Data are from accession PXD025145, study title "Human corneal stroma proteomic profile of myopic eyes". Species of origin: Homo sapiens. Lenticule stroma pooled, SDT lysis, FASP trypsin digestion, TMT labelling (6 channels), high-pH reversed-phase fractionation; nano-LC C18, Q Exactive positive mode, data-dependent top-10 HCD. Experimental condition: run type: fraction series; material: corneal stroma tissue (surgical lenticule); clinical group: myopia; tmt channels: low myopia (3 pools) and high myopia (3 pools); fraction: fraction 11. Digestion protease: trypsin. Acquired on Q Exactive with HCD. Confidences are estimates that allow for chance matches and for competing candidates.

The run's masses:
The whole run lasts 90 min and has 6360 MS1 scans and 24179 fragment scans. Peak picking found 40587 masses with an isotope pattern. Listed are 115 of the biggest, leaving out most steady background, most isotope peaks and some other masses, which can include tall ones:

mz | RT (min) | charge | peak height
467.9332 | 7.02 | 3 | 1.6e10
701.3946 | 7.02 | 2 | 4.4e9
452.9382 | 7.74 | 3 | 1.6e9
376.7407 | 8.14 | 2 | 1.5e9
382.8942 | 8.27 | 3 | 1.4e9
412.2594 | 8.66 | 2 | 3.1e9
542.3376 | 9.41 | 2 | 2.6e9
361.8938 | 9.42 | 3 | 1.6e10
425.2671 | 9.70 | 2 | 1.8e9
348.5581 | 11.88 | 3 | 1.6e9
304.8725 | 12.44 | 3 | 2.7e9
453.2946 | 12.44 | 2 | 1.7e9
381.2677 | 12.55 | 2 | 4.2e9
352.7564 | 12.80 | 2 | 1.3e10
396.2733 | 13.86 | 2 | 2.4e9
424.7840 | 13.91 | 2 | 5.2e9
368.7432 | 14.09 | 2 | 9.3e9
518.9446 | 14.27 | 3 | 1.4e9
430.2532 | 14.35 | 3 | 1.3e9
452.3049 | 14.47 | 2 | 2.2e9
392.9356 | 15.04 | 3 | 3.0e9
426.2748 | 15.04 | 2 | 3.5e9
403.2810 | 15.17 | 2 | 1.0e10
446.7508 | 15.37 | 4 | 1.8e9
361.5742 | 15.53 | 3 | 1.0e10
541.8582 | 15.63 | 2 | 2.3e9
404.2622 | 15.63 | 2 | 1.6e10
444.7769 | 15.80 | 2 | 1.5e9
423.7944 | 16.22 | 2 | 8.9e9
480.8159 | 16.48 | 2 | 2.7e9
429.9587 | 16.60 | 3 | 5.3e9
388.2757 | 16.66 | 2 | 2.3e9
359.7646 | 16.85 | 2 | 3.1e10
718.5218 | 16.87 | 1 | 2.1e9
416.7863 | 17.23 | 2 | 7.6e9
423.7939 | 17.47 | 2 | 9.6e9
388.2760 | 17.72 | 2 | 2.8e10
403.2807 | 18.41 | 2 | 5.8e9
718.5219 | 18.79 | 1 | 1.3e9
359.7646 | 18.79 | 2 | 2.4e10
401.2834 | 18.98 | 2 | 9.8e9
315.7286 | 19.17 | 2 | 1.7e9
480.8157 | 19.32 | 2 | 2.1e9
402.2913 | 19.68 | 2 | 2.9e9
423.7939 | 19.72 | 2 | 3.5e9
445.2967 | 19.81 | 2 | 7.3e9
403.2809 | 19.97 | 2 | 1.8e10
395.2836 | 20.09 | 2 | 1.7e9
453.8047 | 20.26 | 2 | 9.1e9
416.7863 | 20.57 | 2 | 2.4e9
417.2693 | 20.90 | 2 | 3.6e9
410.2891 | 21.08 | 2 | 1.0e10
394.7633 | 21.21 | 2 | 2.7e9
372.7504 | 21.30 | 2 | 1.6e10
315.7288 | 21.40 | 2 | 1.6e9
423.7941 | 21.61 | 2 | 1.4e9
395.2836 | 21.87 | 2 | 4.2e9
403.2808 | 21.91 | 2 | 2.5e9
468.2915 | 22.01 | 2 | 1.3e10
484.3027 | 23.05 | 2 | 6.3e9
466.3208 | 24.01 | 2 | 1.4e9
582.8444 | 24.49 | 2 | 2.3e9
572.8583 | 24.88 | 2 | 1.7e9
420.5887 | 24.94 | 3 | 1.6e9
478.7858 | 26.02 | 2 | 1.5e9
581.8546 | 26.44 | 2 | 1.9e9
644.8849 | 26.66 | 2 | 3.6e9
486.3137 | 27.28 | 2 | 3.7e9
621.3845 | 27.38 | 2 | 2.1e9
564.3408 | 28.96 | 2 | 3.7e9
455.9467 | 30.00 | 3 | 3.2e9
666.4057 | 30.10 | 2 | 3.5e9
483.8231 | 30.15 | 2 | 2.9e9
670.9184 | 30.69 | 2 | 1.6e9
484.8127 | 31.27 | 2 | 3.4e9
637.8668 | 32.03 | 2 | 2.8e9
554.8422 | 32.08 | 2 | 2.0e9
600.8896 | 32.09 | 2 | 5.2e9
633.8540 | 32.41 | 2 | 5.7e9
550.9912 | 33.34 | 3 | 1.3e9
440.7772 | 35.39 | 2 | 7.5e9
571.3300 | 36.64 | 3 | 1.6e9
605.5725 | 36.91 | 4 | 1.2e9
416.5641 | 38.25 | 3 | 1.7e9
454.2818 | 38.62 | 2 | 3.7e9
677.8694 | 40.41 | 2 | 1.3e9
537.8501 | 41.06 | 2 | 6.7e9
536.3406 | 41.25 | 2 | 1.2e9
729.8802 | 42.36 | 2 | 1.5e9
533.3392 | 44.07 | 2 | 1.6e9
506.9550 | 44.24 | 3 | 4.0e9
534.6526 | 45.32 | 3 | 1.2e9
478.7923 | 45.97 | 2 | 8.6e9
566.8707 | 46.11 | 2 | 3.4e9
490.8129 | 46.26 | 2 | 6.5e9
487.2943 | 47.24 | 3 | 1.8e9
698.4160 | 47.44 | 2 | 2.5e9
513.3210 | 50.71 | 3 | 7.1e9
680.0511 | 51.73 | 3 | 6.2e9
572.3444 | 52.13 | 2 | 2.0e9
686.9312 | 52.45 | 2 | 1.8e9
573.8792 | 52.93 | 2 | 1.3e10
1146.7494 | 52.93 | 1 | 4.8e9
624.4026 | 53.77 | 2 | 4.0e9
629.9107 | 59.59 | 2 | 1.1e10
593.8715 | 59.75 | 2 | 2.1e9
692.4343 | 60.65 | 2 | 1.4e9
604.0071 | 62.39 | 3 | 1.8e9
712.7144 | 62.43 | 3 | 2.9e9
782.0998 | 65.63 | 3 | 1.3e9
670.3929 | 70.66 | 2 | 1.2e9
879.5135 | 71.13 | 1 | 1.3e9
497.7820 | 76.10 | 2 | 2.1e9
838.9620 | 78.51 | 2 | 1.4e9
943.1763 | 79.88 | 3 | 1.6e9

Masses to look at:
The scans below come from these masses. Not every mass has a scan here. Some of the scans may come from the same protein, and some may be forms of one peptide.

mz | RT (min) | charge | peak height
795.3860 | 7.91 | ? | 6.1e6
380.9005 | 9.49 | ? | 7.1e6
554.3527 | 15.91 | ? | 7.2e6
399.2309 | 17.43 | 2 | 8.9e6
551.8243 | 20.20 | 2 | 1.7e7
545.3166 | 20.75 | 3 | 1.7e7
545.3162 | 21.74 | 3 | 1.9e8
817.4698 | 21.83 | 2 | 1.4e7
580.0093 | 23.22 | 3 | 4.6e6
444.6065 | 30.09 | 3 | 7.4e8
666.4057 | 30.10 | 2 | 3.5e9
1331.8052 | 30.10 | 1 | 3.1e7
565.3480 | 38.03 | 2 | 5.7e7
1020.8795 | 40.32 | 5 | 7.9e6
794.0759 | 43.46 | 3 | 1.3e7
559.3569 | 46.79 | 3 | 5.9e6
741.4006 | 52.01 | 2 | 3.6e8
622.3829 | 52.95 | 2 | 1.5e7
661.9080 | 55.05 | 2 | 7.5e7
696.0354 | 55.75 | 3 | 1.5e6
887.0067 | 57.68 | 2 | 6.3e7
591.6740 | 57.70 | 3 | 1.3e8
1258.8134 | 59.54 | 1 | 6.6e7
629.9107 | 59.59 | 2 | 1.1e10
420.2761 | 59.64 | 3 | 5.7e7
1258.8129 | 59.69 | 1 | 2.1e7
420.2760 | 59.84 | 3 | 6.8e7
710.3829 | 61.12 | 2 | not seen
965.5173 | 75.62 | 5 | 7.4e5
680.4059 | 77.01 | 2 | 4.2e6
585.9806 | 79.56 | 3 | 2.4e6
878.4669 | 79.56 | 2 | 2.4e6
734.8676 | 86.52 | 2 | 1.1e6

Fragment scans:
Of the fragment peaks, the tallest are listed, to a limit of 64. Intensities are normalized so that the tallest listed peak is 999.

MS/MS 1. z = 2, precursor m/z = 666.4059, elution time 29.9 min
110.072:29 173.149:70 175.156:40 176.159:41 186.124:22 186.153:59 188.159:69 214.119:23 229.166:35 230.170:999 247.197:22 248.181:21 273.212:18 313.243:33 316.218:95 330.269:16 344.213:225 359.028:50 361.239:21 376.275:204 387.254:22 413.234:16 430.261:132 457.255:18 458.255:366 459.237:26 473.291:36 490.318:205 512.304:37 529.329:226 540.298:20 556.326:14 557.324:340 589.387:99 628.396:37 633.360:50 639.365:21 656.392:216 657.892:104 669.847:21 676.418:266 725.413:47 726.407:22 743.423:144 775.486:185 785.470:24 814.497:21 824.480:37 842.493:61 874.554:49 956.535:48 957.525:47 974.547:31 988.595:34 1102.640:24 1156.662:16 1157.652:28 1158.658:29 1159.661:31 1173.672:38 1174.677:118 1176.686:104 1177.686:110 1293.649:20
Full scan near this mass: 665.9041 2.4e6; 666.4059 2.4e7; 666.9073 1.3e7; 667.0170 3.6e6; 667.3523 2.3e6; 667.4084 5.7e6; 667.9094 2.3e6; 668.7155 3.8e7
Candidates, best first:
  [+229.1629]-NNVVSVNK[+229.1629] (confidence 0.99)
Protein: Transforming growth factor-beta-induced protein ig-h3 (TGFBI, Q15582)
Peaks accounted for: 186.124 [int NV-CO], 214.119 [int NV], 230.170 [whole tag], 316.218 [a1], 344.213 [b1], 376.275 [y1], 430.261 [a2], 458.255 [b2], 473.291 [y2-NH3], 490.318 [y2], 529.329 [a3], 540.298 [b3-NH3], 557.324 [b3], 589.387 [y3], 628.396 [a4], 639.365 [b4-NH3], 656.392 [b4], 657.892 [precursor-NH3++], 676.418 [y4], 725.413 [b5-H2O], 743.423 [b5], 775.486 [y5], 814.497 [a6], 824.480 [b6-H2O], 842.493 [b6], 874.554 [y6], 956.535 [b7], 988.595 [y7]

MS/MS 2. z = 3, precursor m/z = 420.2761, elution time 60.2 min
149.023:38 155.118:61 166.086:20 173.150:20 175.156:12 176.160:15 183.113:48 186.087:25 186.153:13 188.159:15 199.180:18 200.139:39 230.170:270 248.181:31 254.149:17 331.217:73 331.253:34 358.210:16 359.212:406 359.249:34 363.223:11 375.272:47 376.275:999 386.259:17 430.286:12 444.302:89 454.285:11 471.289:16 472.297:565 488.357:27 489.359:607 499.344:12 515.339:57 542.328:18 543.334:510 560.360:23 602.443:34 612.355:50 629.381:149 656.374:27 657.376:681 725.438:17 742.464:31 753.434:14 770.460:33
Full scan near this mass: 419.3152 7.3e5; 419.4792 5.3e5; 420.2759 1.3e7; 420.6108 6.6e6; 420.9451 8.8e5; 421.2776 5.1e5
Candidates, best first:
  [+229.1629]-ELANILK[+229.1629] (confidence 0.99)
Protein: Transforming growth factor-beta-induced protein ig-h3 (TGFBI, Q15582) (or a close relative)
Peaks accounted for: 186.087 [int AN], 230.170 [whole tag], 331.217 [a1], 359.212 [b1], 359.249 [y1-NH3], 376.275 [y1], 444.302 [a2], 454.285 [b2-H2O], 472.297 [b2], 489.359 [y2], 515.339 [a3], 543.334 [b3], 602.443 [y3], 629.381 [a4], 657.376 [b4], 742.464 [a5], 753.434 [b5-NH3], 770.460 [b5]

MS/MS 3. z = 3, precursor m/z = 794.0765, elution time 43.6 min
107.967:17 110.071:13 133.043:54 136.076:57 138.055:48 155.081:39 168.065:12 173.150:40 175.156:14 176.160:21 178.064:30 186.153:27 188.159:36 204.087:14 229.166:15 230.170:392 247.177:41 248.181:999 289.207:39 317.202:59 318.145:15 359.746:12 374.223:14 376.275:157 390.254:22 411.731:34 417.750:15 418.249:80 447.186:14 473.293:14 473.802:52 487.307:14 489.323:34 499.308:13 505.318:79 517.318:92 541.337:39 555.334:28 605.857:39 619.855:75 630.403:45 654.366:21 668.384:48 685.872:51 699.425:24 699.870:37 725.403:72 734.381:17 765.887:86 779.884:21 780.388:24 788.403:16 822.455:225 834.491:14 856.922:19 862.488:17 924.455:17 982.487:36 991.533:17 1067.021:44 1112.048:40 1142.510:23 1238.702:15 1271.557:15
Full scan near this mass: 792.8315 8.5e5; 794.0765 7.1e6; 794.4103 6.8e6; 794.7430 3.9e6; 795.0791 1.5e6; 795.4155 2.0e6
Candidates, best first:
  [+229.1629]-SFRWLH[+15.9949]NEDQM[+15.9949]AVEK[+229.1629] (confidence 0.30)
  [+229.1629]-SFRW[+15.9949]LHNEDQM[+15.9949]AVEK[+229.1629] (confidence 0.05)
Protein: Transaldolase (TALDO1, P37837), if the peptide is right
Peaks accounted for, taking the likeliest candidate: 110.071 [immonium H], 230.170 [whole tag], 289.207 [a1], 317.202 [b1], 376.275 [y1], 411.731 [y5++], 487.307 [y2-H2O], 505.318 [y2], 779.884 [b10++], 780.388 [b10++ isotope], 788.403 [precursor-NH3+++], 822.455 [y5]

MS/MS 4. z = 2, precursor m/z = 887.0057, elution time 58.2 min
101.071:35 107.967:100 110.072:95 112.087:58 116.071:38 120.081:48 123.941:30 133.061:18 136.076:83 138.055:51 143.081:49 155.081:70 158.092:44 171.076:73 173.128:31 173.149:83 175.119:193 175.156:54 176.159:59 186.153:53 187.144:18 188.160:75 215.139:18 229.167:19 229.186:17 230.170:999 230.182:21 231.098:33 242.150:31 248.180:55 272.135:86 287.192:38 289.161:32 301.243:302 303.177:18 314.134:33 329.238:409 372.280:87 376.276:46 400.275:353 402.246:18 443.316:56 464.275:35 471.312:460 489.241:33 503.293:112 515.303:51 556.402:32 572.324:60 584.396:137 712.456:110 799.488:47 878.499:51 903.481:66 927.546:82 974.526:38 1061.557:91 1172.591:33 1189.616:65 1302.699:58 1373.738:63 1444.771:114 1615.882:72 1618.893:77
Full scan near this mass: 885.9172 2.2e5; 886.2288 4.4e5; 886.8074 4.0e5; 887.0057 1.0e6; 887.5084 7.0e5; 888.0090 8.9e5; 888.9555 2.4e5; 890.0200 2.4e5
Candidates, best first:
  [+229.1629]-VAAIQSAGLTETLNR (confidence 0.99)
Protein: Transforming growth factor-beta-induced protein ig-h3 (TGFBI, Q15582)
Peaks accounted for: 101.071 [immonium Q], 112.087 [immonium R-NH3], 143.081 [int AA], 158.092 [y1-NH3], 175.119 [y1], 187.144 [int LT-CO], 215.139 [int LT], 230.170 [whole tag], 231.098 [int TE], 242.150 [int IQ], 272.135 [y2-NH3], 289.161 [y2], 301.243 [a1], 329.238 [b1], 372.280 [a2], 400.275 [b2], 402.246 [y3], 443.316 [a3], 471.312 [b3], 503.293 [y4], 556.402 [a4], 584.396 [b4], 712.456 [b5], 799.488 [b6], 878.499 [precursor-NH3++], 903.481 [y8], 927.546 [b8], 974.526 [y9], 1061.557 [y10], 1172.591 [y11-NH3], 1189.616 [y11], 1302.699 [y12], 1373.738 [y13], 1444.771 [y14]

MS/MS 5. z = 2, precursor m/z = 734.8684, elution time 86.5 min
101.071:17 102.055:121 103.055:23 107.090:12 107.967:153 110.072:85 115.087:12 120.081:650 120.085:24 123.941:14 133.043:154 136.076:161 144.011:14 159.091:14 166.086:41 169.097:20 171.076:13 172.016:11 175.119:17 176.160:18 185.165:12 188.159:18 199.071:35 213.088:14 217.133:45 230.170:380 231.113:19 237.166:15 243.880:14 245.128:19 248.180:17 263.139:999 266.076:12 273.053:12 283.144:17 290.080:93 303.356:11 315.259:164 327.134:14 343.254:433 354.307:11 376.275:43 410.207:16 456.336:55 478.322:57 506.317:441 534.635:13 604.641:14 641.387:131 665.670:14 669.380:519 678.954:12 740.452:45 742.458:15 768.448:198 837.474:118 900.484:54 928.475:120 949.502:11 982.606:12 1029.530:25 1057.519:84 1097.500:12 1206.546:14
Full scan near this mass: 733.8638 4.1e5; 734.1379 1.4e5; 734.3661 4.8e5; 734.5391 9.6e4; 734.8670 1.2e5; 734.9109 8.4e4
Candidates, best first:
  [+229.1629]-LYYVC[+57.0215]EFPF isolated at M+2 (confidence 0.99)
Protein: C-type lectin domain family 11 member A (CLEC11A, Q9Y240)
Peaks accounted for: 102.055 [immonium E], 120.081 [immonium F], 133.043 [immonium C(cam)], 136.076 [immonium Y], 166.086 [y1], 230.170 [whole tag], 245.128 [y2-H2O], 263.139 [y2], 290.080 [int C[+57.0215]E], 315.259 [a1], 327.134 [int YY], 343.254 [b1], 410.207 [y3], 478.322 [a2], 506.317 [b2], 641.387 [a3], 669.380 [b3], 740.452 [a4], 768.448 [b4], 900.484 [a5], 928.475 [b5], 1029.530 [a6], 1057.519 [b6]

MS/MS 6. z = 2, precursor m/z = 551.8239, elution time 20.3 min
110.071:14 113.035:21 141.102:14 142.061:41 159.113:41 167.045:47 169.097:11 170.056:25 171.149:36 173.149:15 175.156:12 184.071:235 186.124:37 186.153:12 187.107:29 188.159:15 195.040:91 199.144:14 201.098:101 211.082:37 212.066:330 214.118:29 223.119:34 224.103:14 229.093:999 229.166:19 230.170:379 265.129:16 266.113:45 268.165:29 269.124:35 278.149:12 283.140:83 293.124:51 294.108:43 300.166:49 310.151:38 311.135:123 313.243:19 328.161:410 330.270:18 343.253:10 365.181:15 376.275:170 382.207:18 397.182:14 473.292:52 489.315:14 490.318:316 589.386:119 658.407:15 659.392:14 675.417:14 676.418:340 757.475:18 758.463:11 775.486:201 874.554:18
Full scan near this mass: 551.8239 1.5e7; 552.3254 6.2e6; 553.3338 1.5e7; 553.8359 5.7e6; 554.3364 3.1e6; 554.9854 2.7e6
Compared with scan 1, the neutral mass is about 229.16 Da lighter. The peaks in common include that scan's y1, y2, y3, y4, y5 and y6. Moved by the same mass: that scan's b2 to 229.093, b3 to 328.161.
Candidates, best first:
  NNVVSVNK[+229.1629] (confidence 0.99)
Protein: Transforming growth factor-beta-induced protein ig-h3 (TGFBI, Q15582)
Peaks accounted for: 159.113 [int VS-CO], 169.097 [int VS-H2O], 171.149 [int VV-CO], 186.124 [int NV-CO], 187.107 [int VS], 199.144 [int VV], 201.098 [a2], 211.082 [b2-H2O], 212.066 [b2-NH3], 214.118 [int NV], 229.093 [b2], 230.170 [whole tag], 300.166 [a3], 310.151 [b3-H2O], 311.135 [b3-NH3], 328.161 [b3], 376.275 [y1], 473.292 [y2-NH3], 490.318 [y2], 589.386 [y3], 658.407 [y4-H2O], 659.392 [y4-NH3], 676.418 [y4], 757.475 [y5-H2O], 758.463 [y5-NH3], 775.486 [y5], 874.554 [y6]

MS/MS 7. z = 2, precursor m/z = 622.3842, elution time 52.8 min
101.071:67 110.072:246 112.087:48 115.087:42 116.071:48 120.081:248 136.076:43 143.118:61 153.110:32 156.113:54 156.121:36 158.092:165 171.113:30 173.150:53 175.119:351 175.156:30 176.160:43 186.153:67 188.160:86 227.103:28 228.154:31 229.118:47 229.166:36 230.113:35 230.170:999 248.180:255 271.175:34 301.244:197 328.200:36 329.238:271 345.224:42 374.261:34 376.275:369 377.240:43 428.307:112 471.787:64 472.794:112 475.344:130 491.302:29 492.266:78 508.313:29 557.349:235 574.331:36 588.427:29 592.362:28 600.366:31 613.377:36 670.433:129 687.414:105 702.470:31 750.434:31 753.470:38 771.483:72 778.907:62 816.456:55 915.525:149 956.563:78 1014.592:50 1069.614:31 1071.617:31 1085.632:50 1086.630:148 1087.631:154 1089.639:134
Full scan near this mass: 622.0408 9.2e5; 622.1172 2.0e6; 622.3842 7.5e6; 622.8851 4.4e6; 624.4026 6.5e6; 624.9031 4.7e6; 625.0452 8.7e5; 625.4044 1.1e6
Candidates, best first:
  [+229.1629]-VVELTQGLR (confidence 0.99)
Protein: C-type lectin domain family 11 member A (CLEC11A, Q9Y240)
Peaks accounted for: 101.071 [immonium Q], 112.087 [immonium R-NH3], 158.092 [y1-NH3], 175.119 [y1], 230.170 [whole tag], 271.175 [y2-NH3], 301.244 [a1], 328.200 [y3-NH3], 329.238 [b1], 345.224 [y3], 428.307 [b2], 557.349 [b3], 574.331 [y5], 613.377 [precursor-H2O++], 670.433 [b4], 687.414 [y6], 753.470 [b5-H2O], 771.483 [b5], 816.456 [y7], 915.525 [y8], 956.563 [b7]

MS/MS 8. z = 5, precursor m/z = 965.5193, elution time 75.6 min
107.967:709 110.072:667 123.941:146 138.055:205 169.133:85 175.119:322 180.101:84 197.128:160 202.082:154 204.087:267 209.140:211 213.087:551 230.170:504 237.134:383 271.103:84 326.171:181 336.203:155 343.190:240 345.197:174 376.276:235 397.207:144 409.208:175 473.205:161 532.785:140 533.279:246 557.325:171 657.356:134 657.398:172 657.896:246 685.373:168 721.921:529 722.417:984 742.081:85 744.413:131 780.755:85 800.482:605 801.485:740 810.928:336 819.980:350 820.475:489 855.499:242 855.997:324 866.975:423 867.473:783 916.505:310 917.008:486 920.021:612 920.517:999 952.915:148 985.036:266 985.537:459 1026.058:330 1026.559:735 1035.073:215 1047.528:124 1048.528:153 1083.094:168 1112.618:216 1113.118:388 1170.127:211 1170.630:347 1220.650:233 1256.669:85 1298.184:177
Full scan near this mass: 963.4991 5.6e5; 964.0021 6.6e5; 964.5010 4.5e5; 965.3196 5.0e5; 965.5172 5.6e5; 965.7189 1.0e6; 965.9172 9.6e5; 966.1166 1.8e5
Candidates, best first:
  [+229.1629]-NNVVSVNK[+229.1629]EPVAEPDIM[+15.9949]ATN[+0.9840]GVVHVITNVLQPPANRPQER isolated at M+2 (confidence 0.50)
  [+229.1629]-NNVVSVNK[+229.1629]EPVAEPDIM[+15.9949]ATNGVVHVITNVLQPPAN[+0.9840]RPQER isolated at M+2 (confidence 0.30)
Protein: Transforming growth factor-beta-induced protein ig-h3 (TGFBI, Q15582), if the peptide is right
Peaks accounted for, taking the likeliest candidate: 110.072 [immonium H], 175.119 [y1], 230.170 [whole tag], 326.171 [int EPV], 336.203 [int VVH], 343.190 [y5++], 397.207 [int EPVA], 473.205 [int PDIM[+15.9949]], 532.785 [y9++], 557.325 [b3], 657.398 [b8++], 657.896 [b8++ isotope], 685.373 [y5], 721.921 [b9++], 722.417 [b9++ isotope], 742.081 [y20+++], 819.980 [b11++], 820.475 [b11++ isotope], 855.499 [b12++], 855.997 [b12++ isotope], 866.975 [y15++], 867.473 [y15++ isotope], 916.505 [y16++], 917.008 [y16++ isotope], 920.021 [b13++], 920.517 [b13++ isotope], 985.036 [y17++], 985.537 [y17++ isotope], 1026.058 [b15++], 1026.559 [b15++ isotope], 1047.528 [y9-NH3], 1048.528 [y9-NH3 isotope], 1112.618 [y20++], 1113.118 [y20++ isotope], 1170.127 [y21++], 1170.630 [y21++ isotope], 1220.650 [y22++]

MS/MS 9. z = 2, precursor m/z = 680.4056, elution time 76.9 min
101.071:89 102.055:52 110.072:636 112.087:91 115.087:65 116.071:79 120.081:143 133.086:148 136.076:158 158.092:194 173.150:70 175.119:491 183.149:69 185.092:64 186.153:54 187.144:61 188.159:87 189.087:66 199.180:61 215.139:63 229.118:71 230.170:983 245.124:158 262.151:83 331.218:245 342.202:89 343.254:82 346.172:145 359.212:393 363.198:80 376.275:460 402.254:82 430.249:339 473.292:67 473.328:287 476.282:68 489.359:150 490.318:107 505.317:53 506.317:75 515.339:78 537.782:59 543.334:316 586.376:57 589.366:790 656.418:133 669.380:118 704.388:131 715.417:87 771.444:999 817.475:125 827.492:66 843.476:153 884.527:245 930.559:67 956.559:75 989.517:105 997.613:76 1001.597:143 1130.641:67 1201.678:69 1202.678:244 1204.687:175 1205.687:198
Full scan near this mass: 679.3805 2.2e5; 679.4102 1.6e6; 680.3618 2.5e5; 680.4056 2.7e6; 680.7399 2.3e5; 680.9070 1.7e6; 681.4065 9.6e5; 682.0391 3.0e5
Candidates, best first:
  [+229.1629]-EAILDIITSR (confidence 0.99)
Protein: Annexin A6 (ANXA6, P08133)
Peaks accounted for: 102.055 [immonium E], 112.087 [immonium R-NH3], 158.092 [y1-NH3], 175.119 [y1], 187.144 [int IT-CO], 189.087 [int TS], 215.139 [int IT], 229.118 [int LD], 230.170 [whole tag], 245.124 [y2-NH3], 262.151 [y2], 331.218 [a1], 342.202 [int ILD], 346.172 [y3-NH3], 359.212 [b1], 363.198 [y3], 402.254 [a2], 430.249 [b2], 476.282 [y4], 515.339 [a3], 543.334 [b3], 589.366 [y5], 656.418 [b4], 704.388 [y6], 771.444 [b5], 817.475 [y7], 884.527 [b6], 930.559 [y8], 997.613 [b7], 1001.597 [y9]

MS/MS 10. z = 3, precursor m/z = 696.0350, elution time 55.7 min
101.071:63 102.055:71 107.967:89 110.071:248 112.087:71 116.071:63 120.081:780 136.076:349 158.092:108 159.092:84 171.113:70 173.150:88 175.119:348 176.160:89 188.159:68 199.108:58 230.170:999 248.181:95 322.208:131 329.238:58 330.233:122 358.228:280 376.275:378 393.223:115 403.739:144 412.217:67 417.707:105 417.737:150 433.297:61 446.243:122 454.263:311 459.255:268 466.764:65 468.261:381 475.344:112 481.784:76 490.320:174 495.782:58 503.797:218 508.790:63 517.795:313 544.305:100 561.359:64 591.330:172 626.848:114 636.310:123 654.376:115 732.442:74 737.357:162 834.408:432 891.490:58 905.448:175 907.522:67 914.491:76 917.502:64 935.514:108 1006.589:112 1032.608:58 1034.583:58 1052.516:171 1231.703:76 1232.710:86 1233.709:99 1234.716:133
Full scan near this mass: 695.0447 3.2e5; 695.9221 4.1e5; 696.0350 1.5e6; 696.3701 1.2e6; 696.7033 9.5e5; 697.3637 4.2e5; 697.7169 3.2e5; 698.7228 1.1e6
Candidates, best first:
  [+229.1629]-REGVYTVFAPTNEAFR (confidence 0.99)
Protein: Transforming growth factor-beta-induced protein ig-h3 (TGFBI, Q15582)
Peaks accounted for: 102.055 [immonium E], 112.087 [immonium R-NH3], 120.081 [immonium F], 136.076 [immonium Y], 158.092 [y1-NH3], 171.113 [int PT-CO], 175.119 [y1], 199.108 [int PT], 230.170 [whole tag], 393.223 [y3], 417.707 [y7++], 417.737 [b5++], 459.255 [b6-H2O++], 468.261 [b6++], 508.790 [b7-H2O++], 517.795 [b7++], 591.330 [b8++], 626.848 [b9++], 636.310 [y5], 654.376 [b4-NH3], 737.357 [y6], 834.408 [y7], 905.448 [y8], 907.522 [a6], 917.502 [b6-H2O], 935.514 [b6], 1006.589 [a7], 1034.583 [b7], 1052.516 [y9]

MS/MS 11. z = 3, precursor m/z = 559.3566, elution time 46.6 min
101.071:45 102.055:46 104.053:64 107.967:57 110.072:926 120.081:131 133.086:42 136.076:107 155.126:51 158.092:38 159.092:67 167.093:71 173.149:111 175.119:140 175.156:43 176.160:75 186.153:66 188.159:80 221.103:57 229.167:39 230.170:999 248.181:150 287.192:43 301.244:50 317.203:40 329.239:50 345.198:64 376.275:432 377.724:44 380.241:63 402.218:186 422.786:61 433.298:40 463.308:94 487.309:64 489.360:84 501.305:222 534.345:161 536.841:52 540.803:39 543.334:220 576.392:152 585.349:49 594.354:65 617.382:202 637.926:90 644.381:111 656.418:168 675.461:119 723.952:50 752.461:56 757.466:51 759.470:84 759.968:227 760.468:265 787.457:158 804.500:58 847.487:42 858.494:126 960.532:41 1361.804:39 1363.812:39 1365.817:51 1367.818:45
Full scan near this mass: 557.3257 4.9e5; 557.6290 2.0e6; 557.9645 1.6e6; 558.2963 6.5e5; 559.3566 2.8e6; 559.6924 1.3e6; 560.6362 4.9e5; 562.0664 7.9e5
Candidates, best first:
  [+229.1629]-GDK[+229.1629]LEVSLK[+229.1629] (confidence 0.99)
Protein: Transforming growth factor-beta-induced protein ig-h3 (TGFBI, Q15582)
Peaks accounted for: 102.055 [immonium E], 230.170 [whole tag], 287.192 [b1], 376.275 [y1], 380.241 [b3++], 402.218 [b2], 489.360 [y2], 501.305 [b5++], 576.392 [y3], 585.349 [b7-H2O++], 594.354 [b7++], 637.926 [y7++], 675.461 [y4], 759.470 [b3], 804.500 [y5]

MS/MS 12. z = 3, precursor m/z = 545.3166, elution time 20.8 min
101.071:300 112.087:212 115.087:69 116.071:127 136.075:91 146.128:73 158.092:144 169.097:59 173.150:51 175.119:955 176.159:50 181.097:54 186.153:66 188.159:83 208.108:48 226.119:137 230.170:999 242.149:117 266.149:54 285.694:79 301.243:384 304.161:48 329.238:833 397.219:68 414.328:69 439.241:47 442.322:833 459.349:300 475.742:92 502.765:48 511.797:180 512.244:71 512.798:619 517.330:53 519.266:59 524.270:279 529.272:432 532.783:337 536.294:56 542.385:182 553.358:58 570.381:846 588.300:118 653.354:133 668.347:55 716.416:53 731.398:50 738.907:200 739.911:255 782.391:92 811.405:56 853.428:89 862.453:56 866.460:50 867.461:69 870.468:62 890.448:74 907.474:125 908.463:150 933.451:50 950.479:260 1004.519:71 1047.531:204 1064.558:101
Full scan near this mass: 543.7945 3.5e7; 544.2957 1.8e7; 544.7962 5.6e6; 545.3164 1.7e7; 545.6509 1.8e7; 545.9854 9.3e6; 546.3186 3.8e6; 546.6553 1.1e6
Candidates, best first:
  [+229.1629]-VLQPPANRPQER (confidence 0.99)
Protein: Transforming growth factor-beta-induced protein ig-h3 (TGFBI, Q15582)
Peaks accounted for: 101.071 [immonium Q], 112.087 [immonium R-NH3], 158.092 [y1-NH3], 169.097 [int PA], 175.119 [y1], 226.119 [int QP], 230.170 [whole tag], 242.149 [int LQ], 266.149 [int PPA], 301.243 [a1], 304.161 [y2], 329.238 [b1], 414.328 [a2], 439.241 [int PANR], 442.322 [b2], 475.742 [y8-NH3++], 512.244 [y4-NH3], 524.270 [y9-NH3++], 529.272 [y4], 532.783 [y9++], 536.294 [int PPANR], 542.385 [a3], 553.358 [b3-NH3], 570.381 [b3], 588.300 [y10-NH3++], 653.354 [y11++], 668.347 [y5-NH3], 782.391 [y6-NH3], 853.428 [y7-NH3], 950.479 [y8-NH3], 1047.531 [y9-NH3], 1064.558 [y9]

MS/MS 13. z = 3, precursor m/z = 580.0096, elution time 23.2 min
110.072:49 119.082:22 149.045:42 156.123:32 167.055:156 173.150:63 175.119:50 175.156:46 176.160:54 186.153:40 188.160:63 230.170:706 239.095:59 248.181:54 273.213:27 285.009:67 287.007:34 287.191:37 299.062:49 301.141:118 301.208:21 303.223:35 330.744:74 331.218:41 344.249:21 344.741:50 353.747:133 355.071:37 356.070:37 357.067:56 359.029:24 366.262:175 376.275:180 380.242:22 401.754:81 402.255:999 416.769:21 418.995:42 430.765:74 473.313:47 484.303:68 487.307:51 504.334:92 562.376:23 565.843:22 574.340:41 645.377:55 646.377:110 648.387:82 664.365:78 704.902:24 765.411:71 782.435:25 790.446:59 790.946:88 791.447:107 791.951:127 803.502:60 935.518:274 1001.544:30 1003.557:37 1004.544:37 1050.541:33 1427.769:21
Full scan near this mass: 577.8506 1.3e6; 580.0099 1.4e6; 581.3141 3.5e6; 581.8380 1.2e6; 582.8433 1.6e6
Candidates, best first:
  [+229.1629]-TK[+229.1629]N[+0.9840]GITC[+57.0215]QK[+229.1629] (confidence 0.99)
Protein: Plasminogen (PLG, P00747)
Peaks accounted for: 230.170 [whole tag], 303.223 [a1], 331.218 [b1], 344.741 [b2++], 376.275 [y1], 402.255 [b3++], 430.765 [b4++], 487.307 [b5++], 504.334 [y2], 664.365 [y3], 765.411 [y4], 803.502 [b3], 935.518 [y6], 1050.541 [y7]

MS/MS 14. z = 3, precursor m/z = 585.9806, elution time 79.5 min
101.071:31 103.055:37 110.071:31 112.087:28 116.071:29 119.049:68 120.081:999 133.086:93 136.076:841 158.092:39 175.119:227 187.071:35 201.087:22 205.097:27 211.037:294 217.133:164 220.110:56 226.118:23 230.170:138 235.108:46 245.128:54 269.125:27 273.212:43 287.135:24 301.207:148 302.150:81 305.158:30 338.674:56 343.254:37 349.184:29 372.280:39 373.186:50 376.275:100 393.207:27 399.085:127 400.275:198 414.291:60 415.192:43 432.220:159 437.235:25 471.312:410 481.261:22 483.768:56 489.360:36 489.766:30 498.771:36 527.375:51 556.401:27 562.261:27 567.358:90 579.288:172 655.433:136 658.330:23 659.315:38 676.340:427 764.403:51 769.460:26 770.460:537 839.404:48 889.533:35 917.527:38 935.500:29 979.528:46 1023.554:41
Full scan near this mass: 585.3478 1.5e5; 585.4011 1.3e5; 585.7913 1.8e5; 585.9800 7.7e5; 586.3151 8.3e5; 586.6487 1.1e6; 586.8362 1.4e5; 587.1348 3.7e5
Candidates, best first:
  [+229.1629]-AVALADFYPFGAER (confidence 0.99)
Protein: Sushi, nidogen and EGF-like domain-containing protein 1 (SNED1, Q8TER0)
Peaks accounted for: 112.087 [immonium R-NH3], 120.081 [immonium F], 136.076 [immonium Y], 158.092 [y1-NH3], 175.119 [y1], 187.071 [int AD], 201.087 [int AE], 205.097 [int FG], 217.133 [int PF-CO], 230.170 [whole tag], 245.128 [int PF], 273.212 [a1], 287.135 [y2-NH3], 301.207 [b1], 302.150 [int PFG], 338.674 [y6++], 372.280 [a2], 373.186 [int PFGA], 400.275 [b2], 415.192 [y4-NH3], 432.220 [y4], 471.312 [b3], 562.261 [y5-NH3], 579.288 [y5], 655.433 [b5], 658.330 [y6-H2O], 659.315 [y6-NH3], 676.340 [y6], 770.460 [b6], 839.404 [y7], 889.533 [a7], 917.527 [b7]

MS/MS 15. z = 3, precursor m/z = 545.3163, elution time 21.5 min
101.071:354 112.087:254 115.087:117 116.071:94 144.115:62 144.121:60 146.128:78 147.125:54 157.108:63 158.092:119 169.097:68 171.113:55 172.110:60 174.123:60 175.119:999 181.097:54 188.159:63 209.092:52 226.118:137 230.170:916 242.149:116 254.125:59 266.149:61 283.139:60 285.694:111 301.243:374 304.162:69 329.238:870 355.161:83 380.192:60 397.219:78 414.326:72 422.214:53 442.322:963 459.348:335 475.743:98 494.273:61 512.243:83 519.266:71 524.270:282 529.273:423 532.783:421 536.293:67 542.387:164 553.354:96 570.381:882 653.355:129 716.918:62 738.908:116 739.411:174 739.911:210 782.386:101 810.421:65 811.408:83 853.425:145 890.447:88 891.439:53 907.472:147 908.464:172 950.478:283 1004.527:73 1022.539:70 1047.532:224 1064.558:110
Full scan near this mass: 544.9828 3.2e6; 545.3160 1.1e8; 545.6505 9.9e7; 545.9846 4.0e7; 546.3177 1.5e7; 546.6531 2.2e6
The same precursor as scan 12. The peaks in common include scan 12's b2, b3, y1, y2, y4, y9, y9++ and y11++.
Candidates, best first:
  [+229.1629]-VLQPPANRPQER (confidence 0.99)
Protein: Transforming growth factor-beta-induced protein ig-h3 (TGFBI, Q15582)
Peaks accounted for: 101.071 [immonium Q], 112.087 [immonium R-NH3], 157.108 [y1-H2O], 158.092 [y1-NH3], 169.097 [int PA], 175.119 [y1], 226.118 [int QP], 230.170 [whole tag], 242.149 [int LQ], 266.149 [int PPA], 283.139 [int PAN], 301.243 [a1], 304.162 [y2], 329.238 [b1], 355.161 [int PQE], 380.192 [int PPAN], 414.326 [a2], 442.322 [b2], 475.743 [y8-NH3++], 512.243 [y4-NH3], 524.270 [y9-NH3++], 529.273 [y4], 532.783 [y9++], 536.293 [int PPANR], 542.387 [a3], 553.354 [b3-NH3], 570.381 [b3], 653.355 [y11++], 782.386 [y6-NH3], 853.425 [y7-NH3], 950.478 [y8-NH3], 1047.532 [y9-NH3], 1064.558 [y9]

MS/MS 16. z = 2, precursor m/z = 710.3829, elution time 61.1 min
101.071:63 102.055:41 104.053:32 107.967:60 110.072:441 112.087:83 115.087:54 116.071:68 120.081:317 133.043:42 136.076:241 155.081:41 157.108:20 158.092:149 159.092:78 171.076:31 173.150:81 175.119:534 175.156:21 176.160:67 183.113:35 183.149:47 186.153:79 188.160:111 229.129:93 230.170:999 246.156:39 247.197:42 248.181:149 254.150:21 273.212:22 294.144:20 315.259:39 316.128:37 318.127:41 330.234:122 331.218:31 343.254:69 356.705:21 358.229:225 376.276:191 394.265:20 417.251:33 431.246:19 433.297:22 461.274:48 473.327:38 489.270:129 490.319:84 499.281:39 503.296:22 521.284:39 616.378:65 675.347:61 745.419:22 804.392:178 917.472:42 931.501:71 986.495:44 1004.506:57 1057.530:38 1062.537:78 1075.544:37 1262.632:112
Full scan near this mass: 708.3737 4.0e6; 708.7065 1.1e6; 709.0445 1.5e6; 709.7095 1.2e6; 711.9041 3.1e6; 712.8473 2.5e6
Candidates, best first:
  [+229.1629]-QMWELSAVAR (confidence 0.99)
Protein: Annexin A6 (ANXA6, P08133)
Peaks accounted for: 101.071 [immonium Q], 102.055 [immonium E], 104.053 [immonium M], 112.087 [immonium R-NH3], 157.108 [y1-H2O], 158.092 [y1-NH3], 159.092 [immonium W], 175.119 [y1], 229.129 [y2-NH3], 230.170 [whole tag], 246.156 [y2], 330.234 [a1], 358.229 [b1], 461.274 [a2], 489.270 [b2], 503.296 [y5], 616.378 [y6], 675.347 [b3], 745.419 [y7], 804.392 [b4], 917.472 [b5], 931.501 [y8], 986.495 [b6-H2O], 1004.506 [b6], 1057.530 [b7-H2O], 1062.537 [y9], 1075.544 [b7]

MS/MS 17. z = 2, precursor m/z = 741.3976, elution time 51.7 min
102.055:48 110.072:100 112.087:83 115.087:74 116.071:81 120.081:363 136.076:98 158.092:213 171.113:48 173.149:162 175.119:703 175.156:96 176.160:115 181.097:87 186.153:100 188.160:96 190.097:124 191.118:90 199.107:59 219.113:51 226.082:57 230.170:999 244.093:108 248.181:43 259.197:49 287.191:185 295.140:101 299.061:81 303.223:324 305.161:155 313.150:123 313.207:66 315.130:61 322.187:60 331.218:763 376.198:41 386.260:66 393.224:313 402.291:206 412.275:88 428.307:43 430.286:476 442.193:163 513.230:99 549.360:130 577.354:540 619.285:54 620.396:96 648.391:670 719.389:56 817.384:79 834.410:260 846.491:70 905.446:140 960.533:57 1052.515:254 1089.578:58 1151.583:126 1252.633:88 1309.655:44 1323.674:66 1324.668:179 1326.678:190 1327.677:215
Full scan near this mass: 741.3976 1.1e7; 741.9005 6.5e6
Against scan 10, the neutral mass is about 604.30 Da lighter. Shared peaks include that scan's y1, y3, y7, y8 and y9. Moved by the same mass: scan 10's b6 to 331.218 (b1 here), b7 to 430.286 (b2 here).
Candidates, best first:
  [+229.1629]-TVFAPTNEAFR (confidence 0.99)
Protein: Transforming growth factor-beta-induced protein ig-h3 (TGFBI, Q15582)
Peaks accounted for: 102.055 [immonium E], 112.087 [immonium R-NH3], 120.081 [immonium F], 158.092 [y1-NH3], 171.113 [int PT-CO], 175.119 [y1], 181.097 [int PT-H2O], 191.118 [int FA-CO], 199.107 [int PT], 219.113 [int FA], 226.082 [int NE-H2O], 230.170 [whole tag], 244.093 [int NE], 295.140 [int PTN-H2O], 303.223 [a1], 305.161 [y2-NH3], 313.150 [int PTN], 315.130 [int NEA], 322.187 [y2], 331.218 [b1], 376.198 [y3-NH3], 393.224 [y3], 402.291 [a2], 412.275 [b2-H2O], 430.286 [b2], 442.193 [int PTNE], 513.230 [int PTNEA], 549.360 [a3], 577.354 [b3], 619.285 [y5-NH3], 620.396 [a4], 648.391 [b4], 817.384 [y7-NH3], 834.410 [y7], 846.491 [b6], 905.446 [y8], 960.533 [b7], 1052.515 [y9], 1089.578 [b8], 1151.583 [y10]

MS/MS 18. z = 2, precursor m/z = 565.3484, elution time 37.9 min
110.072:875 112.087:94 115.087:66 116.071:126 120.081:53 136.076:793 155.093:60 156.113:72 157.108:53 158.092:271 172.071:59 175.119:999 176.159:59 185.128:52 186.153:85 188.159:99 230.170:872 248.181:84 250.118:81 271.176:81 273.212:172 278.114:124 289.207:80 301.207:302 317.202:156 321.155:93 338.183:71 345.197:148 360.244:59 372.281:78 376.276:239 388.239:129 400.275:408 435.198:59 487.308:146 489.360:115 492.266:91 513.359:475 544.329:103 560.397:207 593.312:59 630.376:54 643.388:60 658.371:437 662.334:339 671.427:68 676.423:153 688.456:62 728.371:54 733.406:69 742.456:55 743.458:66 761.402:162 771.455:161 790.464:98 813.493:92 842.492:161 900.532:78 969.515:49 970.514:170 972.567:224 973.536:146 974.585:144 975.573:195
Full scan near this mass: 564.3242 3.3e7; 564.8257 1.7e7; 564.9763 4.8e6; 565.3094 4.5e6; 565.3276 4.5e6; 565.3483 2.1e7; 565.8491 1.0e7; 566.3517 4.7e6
Candidates, best first:
  [+229.1629]-SAVGNLALR (confidence 0.99)
Protein: Olfactomedin-like protein 1 (OLFML1, Q6UWY5)
Peaks accounted for: 112.087 [immonium R-NH3], 157.108 [y1-H2O], 158.092 [y1-NH3], 175.119 [y1], 230.170 [whole tag], 271.176 [y2-NH3], 289.207 [a1], 317.202 [b1], 360.244 [a2], 388.239 [b2], 487.308 [b3], 544.329 [b4], 630.376 [a5], 643.388 [y6], 658.371 [b5], 742.456 [y7], 743.458 [a6], 771.455 [b6], 813.493 [y8], 842.492 [b7]

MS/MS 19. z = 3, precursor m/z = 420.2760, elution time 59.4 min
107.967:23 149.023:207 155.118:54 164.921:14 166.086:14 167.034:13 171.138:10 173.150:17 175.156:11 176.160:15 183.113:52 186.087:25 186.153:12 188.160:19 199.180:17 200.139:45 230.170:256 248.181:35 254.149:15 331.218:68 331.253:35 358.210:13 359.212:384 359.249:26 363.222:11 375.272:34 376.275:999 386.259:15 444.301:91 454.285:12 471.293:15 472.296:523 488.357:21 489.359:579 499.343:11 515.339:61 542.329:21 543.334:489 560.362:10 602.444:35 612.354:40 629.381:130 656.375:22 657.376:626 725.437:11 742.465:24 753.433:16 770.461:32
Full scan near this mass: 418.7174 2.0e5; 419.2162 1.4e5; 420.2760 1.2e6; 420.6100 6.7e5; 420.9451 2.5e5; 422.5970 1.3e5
Same precursor as scan 2. Shared peaks include scan 2's b1, b2, b3, b4, b5, y1, y2 and y3.
Candidates, best first:
  [+229.1629]-ELANILK[+229.1629] (confidence 0.99)
Protein: Transforming growth factor-beta-induced protein ig-h3 (TGFBI, Q15582) (or a close relative)
Peaks accounted for: 186.087 [int AN], 230.170 [whole tag], 331.218 [a1], 359.212 [b1], 359.249 [y1-NH3], 376.275 [y1], 444.301 [a2], 454.285 [b2-H2O], 472.296 [b2], 489.359 [y2], 515.339 [a3], 543.334 [b3], 602.444 [y3], 629.381 [a4], 657.376 [b4], 742.465 [a5], 753.433 [b5-NH3], 770.461 [b5]

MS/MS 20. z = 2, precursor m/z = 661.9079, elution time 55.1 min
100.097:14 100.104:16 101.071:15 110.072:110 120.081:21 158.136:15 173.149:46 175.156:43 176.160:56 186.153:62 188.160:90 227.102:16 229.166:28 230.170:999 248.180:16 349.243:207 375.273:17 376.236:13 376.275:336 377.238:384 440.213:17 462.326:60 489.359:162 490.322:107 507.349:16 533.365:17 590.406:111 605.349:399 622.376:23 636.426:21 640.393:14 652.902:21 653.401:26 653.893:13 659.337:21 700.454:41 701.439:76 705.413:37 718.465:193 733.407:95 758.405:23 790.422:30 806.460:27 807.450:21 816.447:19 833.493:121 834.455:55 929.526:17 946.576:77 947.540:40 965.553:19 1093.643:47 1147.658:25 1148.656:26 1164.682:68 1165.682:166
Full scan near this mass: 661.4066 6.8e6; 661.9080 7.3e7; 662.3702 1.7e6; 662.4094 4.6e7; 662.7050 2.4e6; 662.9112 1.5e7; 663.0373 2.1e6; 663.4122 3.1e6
Candidates, best first:
  [+229.1629]-FIDQTLK[+229.1629] (confidence 0.99)
Protein: Plasma protease C1 inhibitor (SERPING1, P05155)
Peaks accounted for: 101.071 [immonium Q], 120.081 [immonium F], 230.170 [whole tag], 349.243 [a1], 376.275 [y1], 377.238 [b1], 462.326 [a2], 489.359 [y2], 490.322 [b2], 590.406 [y3], 605.349 [b3], 652.902 [precursor-H2O++], 653.401 [precursor-H2O++ isotope], 700.454 [y4-H2O], 701.439 [y4-NH3], 705.413 [a4], 718.465 [y4], 733.407 [b4], 806.460 [a5], 816.447 [b5-H2O], 833.493 [y5], 834.455 [b5], 929.526 [b6-H2O], 946.576 [y6], 947.540 [b6]

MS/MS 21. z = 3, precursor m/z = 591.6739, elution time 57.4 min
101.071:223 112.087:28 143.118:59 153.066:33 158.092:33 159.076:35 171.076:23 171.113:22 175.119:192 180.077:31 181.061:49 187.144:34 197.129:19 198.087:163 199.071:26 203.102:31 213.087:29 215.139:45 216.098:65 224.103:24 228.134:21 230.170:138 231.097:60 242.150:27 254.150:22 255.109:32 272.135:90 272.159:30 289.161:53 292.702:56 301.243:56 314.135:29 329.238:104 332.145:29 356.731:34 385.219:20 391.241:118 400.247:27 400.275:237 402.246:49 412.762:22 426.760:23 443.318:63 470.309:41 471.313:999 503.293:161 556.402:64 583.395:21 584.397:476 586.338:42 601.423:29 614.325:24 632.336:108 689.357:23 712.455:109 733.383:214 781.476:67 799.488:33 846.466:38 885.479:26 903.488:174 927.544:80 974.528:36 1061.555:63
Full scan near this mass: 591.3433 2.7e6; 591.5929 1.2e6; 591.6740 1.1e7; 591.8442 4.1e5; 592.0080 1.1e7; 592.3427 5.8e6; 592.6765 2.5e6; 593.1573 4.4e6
The same neutral mass as scan 4, at another charge. Recurring here: that scan's b8, y1, y2, y3, y4, y8, y9 and y10.
Candidates, best first:
  [+229.1629]-VAAIQSAGLTETLNR (confidence 0.99)
Protein: Transforming growth factor-beta-induced protein ig-h3 (TGFBI, Q15582)
Peaks accounted for: 101.071 [immonium Q], 112.087 [immonium R-NH3], 143.118 [int GL-CO], 158.092 [y1-NH3], 159.076 [int SA], 171.113 [int GL], 175.119 [y1], 187.144 [int LT-CO], 197.129 [int LT-H2O], 198.087 [int QS-H2O], 203.102 [int TE-CO], 213.087 [int TE-H2O], 215.139 [int LT], 216.098 [int QS], 228.134 [int LN], 230.170 [whole tag], 231.097 [int TE], 242.150 [int IQ], 254.150 [int GLT-H2O], 272.135 [y2-NH3], 272.159 [int GLT], 289.161 [y2], 301.243 [a1], 314.135 [int TET-H2O], 329.238 [b1], 332.145 [int TET], 385.219 [y3-NH3], 400.275 [b2], 402.246 [y3], 443.318 [a3], 471.313 [b3], 503.293 [y4], 556.402 [a4], 584.397 [b4], 614.325 [y5-H2O], 632.336 [y5], 712.455 [b5], 733.383 [y6], 781.476 [b6-H2O], 799.488 [b6], 846.466 [y7], 885.479 [y8-H2O], 903.488 [y8], 927.544 [b8], 974.528 [y9], 1061.555 [y10]

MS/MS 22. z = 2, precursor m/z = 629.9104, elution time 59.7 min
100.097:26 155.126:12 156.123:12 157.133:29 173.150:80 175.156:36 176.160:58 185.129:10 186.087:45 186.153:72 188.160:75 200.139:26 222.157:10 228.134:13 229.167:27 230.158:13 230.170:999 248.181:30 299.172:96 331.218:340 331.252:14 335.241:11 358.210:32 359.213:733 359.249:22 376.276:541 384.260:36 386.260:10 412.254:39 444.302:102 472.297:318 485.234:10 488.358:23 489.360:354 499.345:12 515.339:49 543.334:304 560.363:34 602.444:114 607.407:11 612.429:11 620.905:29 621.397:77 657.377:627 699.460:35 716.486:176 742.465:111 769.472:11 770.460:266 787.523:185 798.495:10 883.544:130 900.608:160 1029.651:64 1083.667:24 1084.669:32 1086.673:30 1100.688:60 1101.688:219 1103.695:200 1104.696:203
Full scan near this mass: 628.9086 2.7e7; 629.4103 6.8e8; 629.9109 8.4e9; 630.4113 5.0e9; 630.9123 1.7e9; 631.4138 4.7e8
Same neutral mass as scan 19, at another charge and at about the same time. The peaks in common include scan 19's b1, b2, b3, b4, b5, y1, y2 and y3.
Candidates, best first:
  [+229.1629]-ELANILK[+229.1629] (confidence 0.99)
Protein: Transforming growth factor-beta-induced protein ig-h3 (TGFBI, Q15582) (or a close relative)
Peaks accounted for: 157.133 [int LA-CO], 185.129 [int LA], 186.087 [int AN], 200.139 [int NI-CO], 228.134 [int NI], 230.170 [whole tag], 299.172 [int LAN], 331.218 [a1], 359.213 [b1], 359.249 [y1-NH3], 376.276 [y1], 412.254 [int LANI], 444.302 [a2], 472.297 [b2], 489.360 [y2], 515.339 [a3], 543.334 [b3], 602.444 [y3], 620.905 [precursor-H2O++], 621.397 [precursor-NH3++], 657.377 [b4], 699.460 [y4-NH3], 716.486 [y4], 742.465 [a5], 770.460 [b5], 787.523 [y5], 883.544 [b6], 900.608 [y6]

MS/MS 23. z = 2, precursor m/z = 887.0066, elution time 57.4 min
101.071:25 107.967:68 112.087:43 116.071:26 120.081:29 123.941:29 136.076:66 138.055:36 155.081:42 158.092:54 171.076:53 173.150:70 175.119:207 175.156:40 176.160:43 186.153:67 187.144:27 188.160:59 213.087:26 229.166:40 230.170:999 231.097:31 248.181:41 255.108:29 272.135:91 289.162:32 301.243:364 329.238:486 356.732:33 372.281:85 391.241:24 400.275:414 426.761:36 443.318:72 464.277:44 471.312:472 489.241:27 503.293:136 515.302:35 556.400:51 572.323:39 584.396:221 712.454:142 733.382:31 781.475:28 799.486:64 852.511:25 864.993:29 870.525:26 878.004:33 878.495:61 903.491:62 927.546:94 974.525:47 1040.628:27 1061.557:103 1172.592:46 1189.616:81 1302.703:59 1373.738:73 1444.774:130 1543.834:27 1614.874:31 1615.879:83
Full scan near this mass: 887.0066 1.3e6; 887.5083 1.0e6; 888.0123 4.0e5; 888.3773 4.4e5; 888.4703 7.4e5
Same neutral mass as scan 21, in a different charge state and at about the same time. Recurring here: scan 21's b8, y1, y2, y4, y6, y8, y9 and y10.
Candidates, best first:
  [+229.1629]-VAAIQSAGLTETLNR (confidence 0.99)
Protein: Transforming growth factor-beta-induced protein ig-h3 (TGFBI, Q15582)
Peaks accounted for: 101.071 [immonium Q], 112.087 [immonium R-NH3], 158.092 [y1-NH3], 175.119 [y1], 213.087 [int TE-H2O], 230.170 [whole tag], 231.097 [int TE], 272.135 [y2-NH3], 289.162 [y2], 301.243 [a1], 329.238 [b1], 372.281 [a2], 400.275 [b2], 443.318 [a3], 471.312 [b3], 503.293 [y4], 556.400 [a4], 584.396 [b4], 712.454 [b5], 733.382 [y6], 781.475 [b6-H2O], 799.486 [b6], 852.511 [b7-H2O], 870.525 [b7], 878.004 [precursor-H2O++], 878.495 [precursor-NH3++], 903.491 [y8], 927.546 [b8], 974.525 [y9], 1040.628 [b9], 1061.557 [y10], 1172.592 [y11-NH3], 1189.616 [y11], 1302.703 [y12], 1373.738 [y13], 1444.774 [y14]

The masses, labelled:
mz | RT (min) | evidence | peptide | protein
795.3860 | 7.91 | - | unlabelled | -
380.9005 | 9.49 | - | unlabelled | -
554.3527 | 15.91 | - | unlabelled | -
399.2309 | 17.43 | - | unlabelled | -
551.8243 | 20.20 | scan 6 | NNVVSVNK[+229.1629] | TGFBI
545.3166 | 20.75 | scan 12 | [+229.1629]-VLQPPANRPQER | TGFBI
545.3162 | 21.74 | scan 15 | [+229.1629]-VLQPPANRPQER | TGFBI
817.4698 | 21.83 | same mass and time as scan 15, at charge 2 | [+229.1629]-VLQPPANRPQER | TGFBI
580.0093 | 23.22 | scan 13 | [+229.1629]-TK[+229.1629]N[+0.9840]GITC[+57.0215]QK[+229.1629] | PLG
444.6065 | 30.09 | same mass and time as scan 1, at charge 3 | [+229.1629]-NNVVSVNK[+229.1629] | TGFBI
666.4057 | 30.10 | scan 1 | [+229.1629]-NNVVSVNK[+229.1629] | TGFBI
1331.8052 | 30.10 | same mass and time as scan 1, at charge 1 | [+229.1629]-NNVVSVNK[+229.1629] | TGFBI
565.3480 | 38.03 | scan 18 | [+229.1629]-SAVGNLALR | OLFML1
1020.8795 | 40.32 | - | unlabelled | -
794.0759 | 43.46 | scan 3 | [+229.1629]-SFRWLH[+15.9949]NEDQM[+15.9949]AVEK[+229.1629] (only a guess) | TALDO1, if the peptide is right
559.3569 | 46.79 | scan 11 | [+229.1629]-GDK[+229.1629]LEVSLK[+229.1629] | TGFBI
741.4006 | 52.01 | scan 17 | [+229.1629]-TVFAPTNEAFR | TGFBI
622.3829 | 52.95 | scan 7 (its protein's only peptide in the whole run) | [+229.1629]-VVELTQGLR | CLEC11A (rests on one peptide)
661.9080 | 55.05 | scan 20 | [+229.1629]-FIDQTLK[+229.1629] | SERPING1
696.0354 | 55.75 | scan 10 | [+229.1629]-REGVYTVFAPTNEAFR | TGFBI
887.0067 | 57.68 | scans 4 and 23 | [+229.1629]-VAAIQSAGLTETLNR | TGFBI
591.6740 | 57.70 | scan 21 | [+229.1629]-VAAIQSAGLTETLNR | TGFBI
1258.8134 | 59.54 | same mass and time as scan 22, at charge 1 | [+229.1629]-ELANILK[+229.1629] | TGFBI (or a close relative)
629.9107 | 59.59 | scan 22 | [+229.1629]-ELANILK[+229.1629] | TGFBI (or a close relative)
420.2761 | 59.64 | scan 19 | [+229.1629]-ELANILK[+229.1629] | TGFBI (or a close relative)
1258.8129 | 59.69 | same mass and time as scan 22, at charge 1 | [+229.1629]-ELANILK[+229.1629] | TGFBI (or a close relative)
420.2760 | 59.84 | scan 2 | [+229.1629]-ELANILK[+229.1629] | TGFBI (or a close relative)
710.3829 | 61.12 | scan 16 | [+229.1629]-QMWELSAVAR | ANXA6
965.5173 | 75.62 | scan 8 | [+229.1629]-NNVVSVNK[+229.1629]EPVAEPDIM[+15.9949]ATN[+0.9840]GVVHVITNVLQPPANRPQER isolated at M+2 (only a guess) | TGFBI, if the peptide is right
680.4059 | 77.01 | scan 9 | [+229.1629]-EAILDIITSR | ANXA6
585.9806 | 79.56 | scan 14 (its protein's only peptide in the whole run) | [+229.1629]-AVALADFYPFGAER | SNED1 (rests on one peptide)
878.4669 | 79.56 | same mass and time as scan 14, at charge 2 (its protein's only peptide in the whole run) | [+229.1629]-AVALADFYPFGAER | SNED1 (rests on one peptide)
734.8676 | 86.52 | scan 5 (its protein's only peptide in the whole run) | [+229.1629]-LYYVC[+57.0215]EFPF isolated at M+2 | CLEC11A (rests on one peptide)

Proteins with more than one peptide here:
- Scans 1, 2, 4, 6, 10, 11, 12, 15, 17, 19, 21, 22 and 23: 7 peptides of Transforming growth factor-beta-induced protein ig-h3 (TGFBI, Q15582). These scans cover residues 519-548, 564-570, 594-610 and 631-642 of its 683 residues. 1 of the peptides could also come from a close relative. Scan 8 may belong here too.
- Scans 5 and 7: 2 peptides of C-type lectin domain family 11 member A (CLEC11A, Q9Y240). These scans cover residues 136-144 and 315-323 of its 323 residues.
- Scans 9 and 16: 2 peptides of Annexin A6 (ANXA6, P08133). These scans cover residues 41-50 and 341-350 of its 673 residues.